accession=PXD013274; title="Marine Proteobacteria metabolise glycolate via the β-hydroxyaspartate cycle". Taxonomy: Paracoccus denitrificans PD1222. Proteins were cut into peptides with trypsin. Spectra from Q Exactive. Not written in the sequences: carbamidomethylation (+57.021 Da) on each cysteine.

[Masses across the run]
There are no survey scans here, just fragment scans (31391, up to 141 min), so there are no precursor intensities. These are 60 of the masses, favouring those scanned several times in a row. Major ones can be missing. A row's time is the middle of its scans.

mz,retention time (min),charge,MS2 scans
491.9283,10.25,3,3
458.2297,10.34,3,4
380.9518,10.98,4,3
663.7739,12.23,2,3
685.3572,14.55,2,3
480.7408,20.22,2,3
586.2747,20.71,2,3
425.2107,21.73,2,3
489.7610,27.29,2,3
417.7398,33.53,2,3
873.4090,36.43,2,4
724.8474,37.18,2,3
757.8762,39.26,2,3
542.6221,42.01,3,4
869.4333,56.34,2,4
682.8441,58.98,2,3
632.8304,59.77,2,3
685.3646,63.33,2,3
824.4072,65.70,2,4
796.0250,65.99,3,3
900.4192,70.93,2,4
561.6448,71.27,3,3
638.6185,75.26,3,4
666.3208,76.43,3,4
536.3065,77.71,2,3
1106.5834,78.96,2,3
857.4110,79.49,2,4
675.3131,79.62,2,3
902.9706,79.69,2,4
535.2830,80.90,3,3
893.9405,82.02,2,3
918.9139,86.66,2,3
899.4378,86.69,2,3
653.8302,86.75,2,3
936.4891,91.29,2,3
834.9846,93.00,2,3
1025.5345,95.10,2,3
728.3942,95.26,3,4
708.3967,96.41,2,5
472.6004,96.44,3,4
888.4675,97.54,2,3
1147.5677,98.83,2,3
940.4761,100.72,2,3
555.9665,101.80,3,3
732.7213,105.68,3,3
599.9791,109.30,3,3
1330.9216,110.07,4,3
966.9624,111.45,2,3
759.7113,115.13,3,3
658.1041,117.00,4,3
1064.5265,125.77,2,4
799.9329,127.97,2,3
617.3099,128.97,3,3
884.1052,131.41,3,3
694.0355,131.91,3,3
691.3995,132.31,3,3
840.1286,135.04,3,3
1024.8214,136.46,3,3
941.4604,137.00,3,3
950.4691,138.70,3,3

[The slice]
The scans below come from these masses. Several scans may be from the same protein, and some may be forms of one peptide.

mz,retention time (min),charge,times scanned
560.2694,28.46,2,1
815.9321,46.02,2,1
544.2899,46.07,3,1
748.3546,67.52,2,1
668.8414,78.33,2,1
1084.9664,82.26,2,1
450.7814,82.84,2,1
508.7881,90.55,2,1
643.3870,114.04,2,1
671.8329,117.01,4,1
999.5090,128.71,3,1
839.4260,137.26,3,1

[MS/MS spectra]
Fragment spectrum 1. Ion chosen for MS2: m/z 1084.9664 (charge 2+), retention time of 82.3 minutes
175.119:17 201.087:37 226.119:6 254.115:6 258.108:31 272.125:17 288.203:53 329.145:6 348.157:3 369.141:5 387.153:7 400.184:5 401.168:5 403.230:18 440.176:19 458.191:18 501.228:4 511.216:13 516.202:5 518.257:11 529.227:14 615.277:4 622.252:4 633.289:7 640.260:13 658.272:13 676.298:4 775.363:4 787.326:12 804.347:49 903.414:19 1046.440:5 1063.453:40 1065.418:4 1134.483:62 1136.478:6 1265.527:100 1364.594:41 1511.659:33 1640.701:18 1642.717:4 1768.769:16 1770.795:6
Proposed peptides:
* EAAEGAEFVMACVGNDDDLR: 99%
From: 3-hydroxyisobutyrate dehydrogenase (Pden_4003, A1B975)
Fragment annotation: 175.12 y1, 201.09 b2, 254.12 b3-H2O, 258.11 int AEG, 272.13 b3, 288.20 y2, 329.15 int AAEG, 348.16 int AEF, 387.15 int EGAE, 401.17 b4, 403.23 y3, 440.18 b5-H2O, 458.19 b5, 501.23 y4-NH3, 511.22 b6-H2O, 518.26 y4, 529.23 b6, 615.28 y5-H2O, 633.29 y5, 640.26 b7-H2O, 658.27 b7, 787.33 b8-H2O, 804.35 y7, 903.41 y8, 1063.45 y9, 1134.48 y10, 1265.53 y11, 1364.59 y12, 1511.66 y13, 1640.70 y14, 1768.77 y16

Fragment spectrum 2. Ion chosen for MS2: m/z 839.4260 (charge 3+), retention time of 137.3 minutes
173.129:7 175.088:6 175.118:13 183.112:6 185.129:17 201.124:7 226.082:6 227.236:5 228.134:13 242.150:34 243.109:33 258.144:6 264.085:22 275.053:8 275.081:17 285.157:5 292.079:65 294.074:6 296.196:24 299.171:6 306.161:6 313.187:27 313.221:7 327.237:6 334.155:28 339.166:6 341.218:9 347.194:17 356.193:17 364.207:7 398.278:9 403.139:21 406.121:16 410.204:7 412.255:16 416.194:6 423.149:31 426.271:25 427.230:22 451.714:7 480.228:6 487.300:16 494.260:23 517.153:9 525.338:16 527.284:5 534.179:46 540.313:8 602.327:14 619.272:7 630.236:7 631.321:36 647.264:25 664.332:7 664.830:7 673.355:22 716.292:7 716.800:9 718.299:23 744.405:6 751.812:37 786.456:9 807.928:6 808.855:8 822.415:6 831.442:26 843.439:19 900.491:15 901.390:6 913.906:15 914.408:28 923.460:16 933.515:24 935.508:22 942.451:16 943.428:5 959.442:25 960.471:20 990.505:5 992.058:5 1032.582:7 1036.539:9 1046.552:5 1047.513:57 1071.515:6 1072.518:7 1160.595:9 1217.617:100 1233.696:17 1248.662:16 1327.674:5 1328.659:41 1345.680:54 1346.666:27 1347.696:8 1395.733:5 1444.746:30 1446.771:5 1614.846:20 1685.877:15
Proposed peptides:
* MCNQIAIAGLVQGLSESLHFAEK: 99%
From: 3-hydroxyisobutyrate dehydrogenase (Pden_4003, A1B975)
Fragment annotation: 173.13 int LS-CO, 183.11 int LS-H2O, 185.13 int IA, 201.12 int LS, 228.13 int VQ, 242.15 int QI, 243.11 int NQ, 258.14 y2-H2O, 264.09 a2, 275.08 int CN, 285.16 int VQG, 292.08 b2, 299.17 int QGL, 313.19 int QIA, 341.22 int LVQ, 347.19 y3, 356.19 int NQI, 403.14 int CNQ, 406.12 b3, 426.27 int QIAI, 427.23 int NQIA, 494.26 y4, 517.15 b4-NH3, 534.18 b4, 619.27 a5, 630.24 b5-NH3, 631.32 y5, 647.26 b5, 664.33 y12-H2O++, 664.83 y12-NH3++, 718.30 b6, 744.41 y6, 807.93 y15++, 831.44 y7, 843.44 y16++, 935.51 y18++, 959.44 b9, 960.47 y8, 992.06 y19++, 1047.51 y9, 1072.52 b10, 1160.60 y10, 1217.62 y11, 1327.67 y12-H2O, 1328.66 y12-NH3, 1345.68 y12, 1444.75 y13, 1614.85 y15, 1685.88 y16
Probably co-isolated: THDNPQGHAEASADALAASLFSEVFIADQLAR (4+, m/z 838.91): 175.12 y1, 487.30 y4, 602.33 y5, 933.52 y8, 1032.58 y9, 1248.66 y11, 1395.73 y12

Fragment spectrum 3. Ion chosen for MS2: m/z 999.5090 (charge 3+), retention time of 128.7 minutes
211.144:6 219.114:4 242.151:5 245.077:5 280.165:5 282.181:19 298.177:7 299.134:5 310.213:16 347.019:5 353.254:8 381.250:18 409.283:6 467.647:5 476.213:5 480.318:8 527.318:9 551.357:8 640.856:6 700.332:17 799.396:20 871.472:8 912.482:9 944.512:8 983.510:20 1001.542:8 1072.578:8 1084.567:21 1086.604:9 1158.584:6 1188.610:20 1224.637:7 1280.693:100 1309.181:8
Proposed peptides:
* KDLGICLATADETGASLPVTALVDQFYK: 90%
From: 3-hydroxyisobutyrate dehydrogenase (Pden_4003, A1B975)
Fragment annotation: 211.14 int LP, 245.08 int DE, 280.17 int SLP-H2O, 298.18 int SLP, 310.21 int LPV, 527.32 b5, 640.86 y11++, 700.33 y5, 799.40 y6, 871.47 b8, 912.48 y7, 983.51 y8, 1084.57 y9, 1158.58 b11, 1280.69 y11

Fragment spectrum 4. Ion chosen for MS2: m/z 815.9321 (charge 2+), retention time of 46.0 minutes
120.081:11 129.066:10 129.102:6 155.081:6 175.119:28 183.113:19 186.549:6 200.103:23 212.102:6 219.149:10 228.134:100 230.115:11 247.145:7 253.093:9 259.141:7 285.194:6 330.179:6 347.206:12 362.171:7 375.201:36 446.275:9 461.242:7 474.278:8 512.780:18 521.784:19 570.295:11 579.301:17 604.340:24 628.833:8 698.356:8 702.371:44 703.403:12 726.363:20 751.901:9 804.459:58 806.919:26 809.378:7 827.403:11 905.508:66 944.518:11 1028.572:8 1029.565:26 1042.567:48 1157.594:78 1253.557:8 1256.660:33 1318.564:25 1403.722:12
Proposed peptides:
* GAVFVDHTTVSAAVTR: 98%
From: 3-hydroxyisobutyrate dehydrogenase (Pden_4003, A1B975)
Fragment annotation: 120.08 F immonium, 129.07 b2, 175.12 y1, 212.10 int SAA-H2O, 219.15 int VF-CO, 228.13 b3, 230.12 int SAA, 247.15 int VF, 253.09 int DH, 259.14 y2-NH3, 347.21 a4, 362.17 int FVD, 375.20 b4, 446.28 y4, 461.24 int VFVD, 474.28 b5, 512.78 y10-H2O++, 521.78 y10++, 570.30 y11-H2O++, 579.30 y11++, 604.34 y6, 628.83 y12++, 702.37 y13++, 703.40 y7, 726.36 b7, 751.90 y14++, 804.46 y8, 806.92 precursor-H2O++, 827.40 b8, 905.51 y9, 1042.57 y10, 1157.59 y11, 1256.66 y12, 1403.72 y13

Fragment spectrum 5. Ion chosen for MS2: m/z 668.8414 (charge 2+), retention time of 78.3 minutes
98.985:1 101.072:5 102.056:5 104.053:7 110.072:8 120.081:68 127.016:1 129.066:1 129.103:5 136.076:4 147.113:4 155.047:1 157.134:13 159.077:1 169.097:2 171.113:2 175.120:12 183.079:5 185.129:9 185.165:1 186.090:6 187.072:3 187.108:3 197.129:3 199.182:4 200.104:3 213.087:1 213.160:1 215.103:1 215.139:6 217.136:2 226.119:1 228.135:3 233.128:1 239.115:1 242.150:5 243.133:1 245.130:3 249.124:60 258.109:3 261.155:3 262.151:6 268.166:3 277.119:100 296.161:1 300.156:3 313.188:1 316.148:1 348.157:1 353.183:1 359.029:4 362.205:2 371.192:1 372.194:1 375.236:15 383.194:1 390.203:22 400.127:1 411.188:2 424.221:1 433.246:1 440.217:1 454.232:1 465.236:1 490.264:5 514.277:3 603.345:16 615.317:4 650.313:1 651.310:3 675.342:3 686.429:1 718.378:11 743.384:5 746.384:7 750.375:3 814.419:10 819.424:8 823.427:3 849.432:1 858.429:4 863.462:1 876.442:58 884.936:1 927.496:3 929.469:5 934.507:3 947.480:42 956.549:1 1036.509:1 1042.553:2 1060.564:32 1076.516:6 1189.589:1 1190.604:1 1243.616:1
Proposed peptides:
* FELAGTDLDISR: 99%
From: Protein NrdI (nrdI, A1BA96)
Fragment annotation: 101.07 int AG-CO, 102.06 E immonium, 120.08 F immonium, 129.07 int AG, 157.13 int LA-CO, 159.08 int GT, 175.12 y1, 185.13 int LA, 215.14 int EL-CO, 242.15 int LAG, 243.13 int EL, 249.12 a2, 262.15 y2, 277.12 b2, 362.21 a3, 371.19 int ELAG, 372.19 b3-H2O, 375.24 y3, 390.20 b3, 465.24 y9-H2O++, 490.26 y4, 603.35 y5, 718.38 y6, 819.42 y7, 858.43 y8-H2O, 876.44 y8, 929.47 y9-H2O, 947.48 y9, 1042.55 y10-H2O, 1060.56 y10
Probably co-isolated: RELFEAMAQIAQTGQGPR (3+, m/z 668.34): 514.28 y5, 615.32 y6, 675.34 b5, 743.38 y7, 746.38 b6, 814.42 y8, 927.50 y9, 1076.52 b9

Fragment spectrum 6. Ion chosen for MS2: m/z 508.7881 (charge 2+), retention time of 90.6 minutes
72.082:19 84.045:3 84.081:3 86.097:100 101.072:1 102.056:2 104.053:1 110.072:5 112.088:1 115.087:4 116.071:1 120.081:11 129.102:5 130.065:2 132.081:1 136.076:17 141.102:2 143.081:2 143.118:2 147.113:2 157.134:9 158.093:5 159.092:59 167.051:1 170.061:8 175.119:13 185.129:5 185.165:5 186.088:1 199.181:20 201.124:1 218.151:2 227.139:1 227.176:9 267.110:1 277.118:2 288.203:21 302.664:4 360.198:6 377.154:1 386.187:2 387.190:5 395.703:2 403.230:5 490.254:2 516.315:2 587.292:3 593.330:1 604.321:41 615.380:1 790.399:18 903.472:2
Proposed peptides:
* ILWPFGQR: 95%
From: Cytochrome B561 (Pden_1745, A1B2U8)
Fragment annotation: 84.05 Q-NH3 immonium, 86.10 L/I immonium, 101.07 Q immonium, 112.09 R-NH3 immonium, 120.08 F immonium, 158.09 y1-NH3, 159.09 W immonium, 175.12 y1, 186.09 int GQ, 199.18 a2, 227.18 b2, 302.66 y5++, 360.20 y3, 387.19 y6-NH3++, 395.70 y6++, 587.29 y5-NH3, 604.32 y5, 790.40 y6

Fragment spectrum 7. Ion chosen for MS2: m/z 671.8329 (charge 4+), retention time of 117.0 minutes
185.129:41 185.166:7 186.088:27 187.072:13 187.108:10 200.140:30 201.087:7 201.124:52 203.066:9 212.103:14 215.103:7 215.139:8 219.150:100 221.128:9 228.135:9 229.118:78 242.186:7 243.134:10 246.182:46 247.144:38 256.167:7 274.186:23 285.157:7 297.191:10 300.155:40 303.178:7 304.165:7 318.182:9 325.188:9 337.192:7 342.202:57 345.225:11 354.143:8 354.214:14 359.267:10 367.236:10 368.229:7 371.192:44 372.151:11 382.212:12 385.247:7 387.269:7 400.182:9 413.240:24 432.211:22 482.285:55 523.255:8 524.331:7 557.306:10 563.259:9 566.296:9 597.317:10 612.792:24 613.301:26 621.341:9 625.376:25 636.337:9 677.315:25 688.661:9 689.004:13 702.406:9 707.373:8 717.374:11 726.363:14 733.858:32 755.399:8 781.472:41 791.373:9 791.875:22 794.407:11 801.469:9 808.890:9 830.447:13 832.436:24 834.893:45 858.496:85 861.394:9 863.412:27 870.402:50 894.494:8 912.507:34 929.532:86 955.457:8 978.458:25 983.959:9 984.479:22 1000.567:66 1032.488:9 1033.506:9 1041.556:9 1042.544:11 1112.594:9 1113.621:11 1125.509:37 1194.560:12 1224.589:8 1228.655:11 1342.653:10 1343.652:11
Proposed peptides:
* FVFGIGPGGLASDLEVFDHEDHAVR: 99%
From: Luciferase family protein (Pden_0220, A1AYJ0)
Fragment annotation: 212.10 int GPG, 219.15 a2, 228.14 int GIG, 247.14 b2, 274.19 y2, 304.17 int VFG, 318.18 int FGI, 325.19 int GIGP, 342.20 int LEV, 345.23 y3, 432.21 y7++, 482.29 y4, 563.26 y9++, 597.32 y5, 612.79 y10++, 621.34 b6, 677.32 y11++, 688.66 y19+++, 726.36 y6, 733.86 y12++, 791.37 y13++, 832.44 b9, 834.89 y14++, 861.39 y15-H2O++, 863.41 y7, 870.40 y15++, 955.46 y17++, 983.96 y18++, 1032.49 y19++, 1125.51 y9, 1224.59 y10, 1342.65 precursor++

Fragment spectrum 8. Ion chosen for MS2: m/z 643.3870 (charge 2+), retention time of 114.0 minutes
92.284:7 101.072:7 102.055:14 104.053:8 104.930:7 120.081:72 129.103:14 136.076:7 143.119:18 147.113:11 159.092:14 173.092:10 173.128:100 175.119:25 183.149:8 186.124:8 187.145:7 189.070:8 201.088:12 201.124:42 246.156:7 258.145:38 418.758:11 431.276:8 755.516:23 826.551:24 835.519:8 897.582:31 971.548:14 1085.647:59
Proposed peptides:
* TVGMAALALVALR: 99%
From: Cytochrome B561 (Pden_1745, A1B2U8)
Fragment annotation: 104.05 M immonium, 173.13 a2, 175.12 y1, 189.07 int GM, 201.12 b2, 258.15 b3, 755.52 y7, 826.55 y8, 897.58 y9, 1085.65 y11

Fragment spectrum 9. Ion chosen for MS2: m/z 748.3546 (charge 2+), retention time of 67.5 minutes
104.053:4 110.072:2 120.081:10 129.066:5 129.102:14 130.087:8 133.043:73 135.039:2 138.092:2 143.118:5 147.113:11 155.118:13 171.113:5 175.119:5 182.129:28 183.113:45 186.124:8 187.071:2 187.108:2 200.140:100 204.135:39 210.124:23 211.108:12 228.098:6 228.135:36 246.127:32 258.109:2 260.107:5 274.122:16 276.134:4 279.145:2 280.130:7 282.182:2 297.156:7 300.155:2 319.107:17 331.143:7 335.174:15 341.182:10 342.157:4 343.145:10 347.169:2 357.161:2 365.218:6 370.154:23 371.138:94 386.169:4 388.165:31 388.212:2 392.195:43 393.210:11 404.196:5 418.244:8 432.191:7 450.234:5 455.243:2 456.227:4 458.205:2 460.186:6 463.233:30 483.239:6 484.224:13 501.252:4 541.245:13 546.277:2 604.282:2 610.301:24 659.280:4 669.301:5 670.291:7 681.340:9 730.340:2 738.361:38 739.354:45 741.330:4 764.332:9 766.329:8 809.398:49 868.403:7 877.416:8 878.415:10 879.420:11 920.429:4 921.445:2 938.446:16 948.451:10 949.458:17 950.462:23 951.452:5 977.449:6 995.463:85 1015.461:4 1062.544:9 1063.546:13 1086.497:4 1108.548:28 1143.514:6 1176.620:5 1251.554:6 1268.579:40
Proposed peptides:
* QVCLGEAGAFAGMGK: 99%
From: 3-hydroxyisobutyrate dehydrogenase (Pden_4003, A1B975)
Fragment annotation: 104.05 M immonium, 120.08 F immonium, 129.07 int AG, 129.10 y1-H2O, 130.09 y1-NH3, 133.04 C(cam) immonium, 143.12 int LG-CO, 147.11 y1, 171.11 int LG, 186.12 y2-H2O, 187.07 int GE, 187.11 y2-NH3, 200.14 a2, 204.14 y2, 210.12 b2-H2O, 211.11 b2-NH3, 228.14 b2, 246.13 int CL-CO, 258.11 int GEA, 260.11 int VC, 274.12 int CL, 276.13 int GAF, 300.16 int LGE, 331.14 int CLG, 335.17 y3, 347.17 int AGAF, 370.15 b3-H2O, 371.14 b3-NH3, 388.17 b3, 392.20 y4, 460.19 int CLGE, 463.23 y5, 483.24 b4-H2O, 484.22 b4-NH3, 501.25 b4, 541.25 b5-NH3, 610.30 y6, 669.30 b6-H2O, 670.29 b6-NH3, 681.34 y7, 738.36 y8, 739.35 precursor-H2O++, 741.33 b7-NH3, 809.40 y9, 868.40 b9-H2O, 920.43 y10-H2O, 938.45 y10, 977.45 y11-H2O, 995.46 y11, 1015.46 b10-H2O, 1086.50 b11-H2O, 1108.55 y12, 1251.55 y13-NH3, 1268.58 y13
Probably co-isolated: TGCLLALCADAATR (2+, m/z 746.87): 175.12 y1, 319.11 b3, 418.24 y4, 432.19 b4, 764.33 y7, 877.42 y8, 948.45 y9

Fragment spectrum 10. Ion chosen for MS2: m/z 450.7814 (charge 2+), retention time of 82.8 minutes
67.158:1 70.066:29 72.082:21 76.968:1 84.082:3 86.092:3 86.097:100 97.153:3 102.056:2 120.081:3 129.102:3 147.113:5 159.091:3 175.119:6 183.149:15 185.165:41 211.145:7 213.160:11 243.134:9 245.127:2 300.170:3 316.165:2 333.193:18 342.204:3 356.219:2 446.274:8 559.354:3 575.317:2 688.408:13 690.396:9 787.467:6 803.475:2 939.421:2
Proposed peptides:
* IVLEIWK: 99%
From: Luciferase family protein (Pden_0220, A1AYJ0)
Fragment annotation: 72.08 V immonium, 84.08 K-NH3 immonium, 86.10 L/I immonium, 102.06 E immonium, 129.10 y1-H2O, 147.11 y1, 159.09 W immonium, 185.17 a2, 213.16 b2, 243.13 int LE, 300.17 int IW, 316.17 y2-NH3, 333.19 y2, 342.20 int VLE, 356.22 int LEI, 446.27 y3, 575.32 y4, 688.41 y5, 787.47 y6

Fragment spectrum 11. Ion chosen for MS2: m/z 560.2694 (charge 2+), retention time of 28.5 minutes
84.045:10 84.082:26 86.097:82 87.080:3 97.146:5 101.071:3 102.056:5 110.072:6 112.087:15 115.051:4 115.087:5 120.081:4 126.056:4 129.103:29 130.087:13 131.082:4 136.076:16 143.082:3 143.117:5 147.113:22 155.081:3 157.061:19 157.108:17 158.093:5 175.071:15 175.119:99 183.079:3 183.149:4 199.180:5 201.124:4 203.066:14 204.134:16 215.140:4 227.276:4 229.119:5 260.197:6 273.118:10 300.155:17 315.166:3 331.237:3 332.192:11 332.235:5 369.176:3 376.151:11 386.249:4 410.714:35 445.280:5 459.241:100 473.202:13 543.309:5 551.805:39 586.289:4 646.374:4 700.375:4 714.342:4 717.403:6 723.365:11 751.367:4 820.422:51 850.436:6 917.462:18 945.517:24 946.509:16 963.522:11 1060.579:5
Proposed peptides:
* SDPPYDIQGK: 99%
From: Luciferase family protein (Pden_0220, A1AYJ0)
Fragment annotation: 84.05 Q-NH3 immonium, 84.08 K-NH3 immonium, 86.10 L/I immonium, 101.07 Q immonium, 129.10 y1-H2O, 130.09 y1-NH3, 136.08 Y immonium, 147.11 y1, 175.07 a2, 201.12 int DI-CO, 203.07 b2, 204.13 y2, 229.12 int DI, 315.17 y3-NH3, 332.19 y3, 376.15 int PYD, 410.71 y7++, 445.28 y4, 459.24 y8++, 473.20 int DPPY, 586.29 int PPYDI, 714.34 int PPYDIQ, 723.37 y6, 820.42 y7, 917.46 y8

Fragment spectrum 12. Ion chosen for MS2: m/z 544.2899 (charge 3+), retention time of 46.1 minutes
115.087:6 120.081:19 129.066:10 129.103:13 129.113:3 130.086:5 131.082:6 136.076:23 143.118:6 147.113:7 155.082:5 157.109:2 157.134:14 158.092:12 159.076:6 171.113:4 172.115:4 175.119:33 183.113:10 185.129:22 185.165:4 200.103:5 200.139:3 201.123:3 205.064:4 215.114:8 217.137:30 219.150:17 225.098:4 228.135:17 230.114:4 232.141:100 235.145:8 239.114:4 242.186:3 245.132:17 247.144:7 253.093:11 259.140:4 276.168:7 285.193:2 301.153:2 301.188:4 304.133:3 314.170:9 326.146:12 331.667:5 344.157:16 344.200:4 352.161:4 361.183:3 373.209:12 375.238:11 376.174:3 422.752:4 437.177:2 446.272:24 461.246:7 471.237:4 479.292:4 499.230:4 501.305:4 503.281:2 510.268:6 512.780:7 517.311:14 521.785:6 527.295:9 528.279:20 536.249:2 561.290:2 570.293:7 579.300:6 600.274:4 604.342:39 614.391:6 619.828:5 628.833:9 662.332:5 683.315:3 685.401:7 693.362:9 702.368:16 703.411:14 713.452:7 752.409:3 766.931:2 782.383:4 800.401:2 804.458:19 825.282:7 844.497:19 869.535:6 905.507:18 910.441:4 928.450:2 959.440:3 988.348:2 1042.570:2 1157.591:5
Same neutral mass as scan 4, at another charge and at about the same time. The peaks in common include scan 4's y8, y9, y10, y10++, y11, y11++, y12++ and y13++.
Proposed peptides:
* GAVFVDHTTVSAAVTR: 99%
From: 3-hydroxyisobutyrate dehydrogenase (Pden_4003, A1B975)
Fragment annotation: 120.08 F immonium, 129.07 b2, 129.11 R immonium, 157.11 y1-H2O, 158.09 y1-NH3, 175.12 y1, 200.14 a3, 228.14 b3, 230.11 int SAA, 259.14 y2-NH3, 276.17 y2, 352.16 int VDH, 375.24 y3, 446.27 y4, 499.23 int FVDH, 512.78 y10-H2O++, 517.31 y5, 521.79 y10++, 570.29 y11-H2O++, 579.30 y11++, 604.34 y6, 619.83 y12-H2O++, 628.83 y12++, 685.40 y7-H2O, 693.36 y13-H2O++, 702.37 y13++, 703.41 y7, 804.46 y8, 905.51 y9, 910.44 b9-H2O, 928.45 b9, 1042.57 y10, 1157.59 y11
Probably co-isolated: MLMVLKPEK (2+, m/z 544.81): 147.11 y1, 245.13 b2, 373.21 y3, 376.17 b3, 501.31 y4, 614.39 y5, 713.45 y6, 844.50 y7

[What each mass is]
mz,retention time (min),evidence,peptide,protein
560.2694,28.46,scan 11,SDPPYDIQGK,Luciferase family protein (A1AYJ0)
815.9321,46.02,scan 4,GAVFVDHTTVSAAVTR,3-hydroxyisobutyrate dehydrogenase (A1B975)
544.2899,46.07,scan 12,GAVFVDHTTVSAAVTR,3-hydroxyisobutyrate dehydrogenase (A1B975)
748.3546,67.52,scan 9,QVCLGEAGAFAGMGK,3-hydroxyisobutyrate dehydrogenase (A1B975)
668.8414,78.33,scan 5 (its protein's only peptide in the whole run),FELAGTDLDISR,nrdI (rests on one peptide)
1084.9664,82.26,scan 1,EAAEGAEFVMACVGNDDDLR,3-hydroxyisobutyrate dehydrogenase (A1B975)
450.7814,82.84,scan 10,IVLEIWK,Luciferase family protein (A1AYJ0)
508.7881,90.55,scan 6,ILWPFGQR,Cytochrome B561 (A1B2U8)
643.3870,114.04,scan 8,TVGMAALALVALR,Cytochrome B561 (A1B2U8)
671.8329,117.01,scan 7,FVFGIGPGGLASDLEVFDHEDHAVR,Luciferase family protein (A1AYJ0)
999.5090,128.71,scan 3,KDLGICLATADETGASLPVTALVDQFYK,3-hydroxyisobutyrate dehydrogenase (A1B975)
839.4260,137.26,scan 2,MCNQIAIAGLVQGLSESLHFAEK,3-hydroxyisobutyrate dehydrogenase (A1B975)

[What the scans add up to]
- Scans 1, 2, 3, 4, 9 and 12: 5 peptides of 3-hydroxyisobutyrate dehydrogenase (Pden_4003, A1B975). These scans cover residues 54-104, 173-195 and 240-267 of its 288 residues.
- Scans 6 and 8: 2 peptides of Cytochrome B561 (Pden_1745, A1B2U8). These scans cover residues 58-70 and 126-133 of its 406 residues.
- Scans 7, 10 and 11: 3 peptides of Luciferase family protein (Pden_0220, A1AYJ0). These scans cover residues 102-126 and 136-152 of its 360 residues.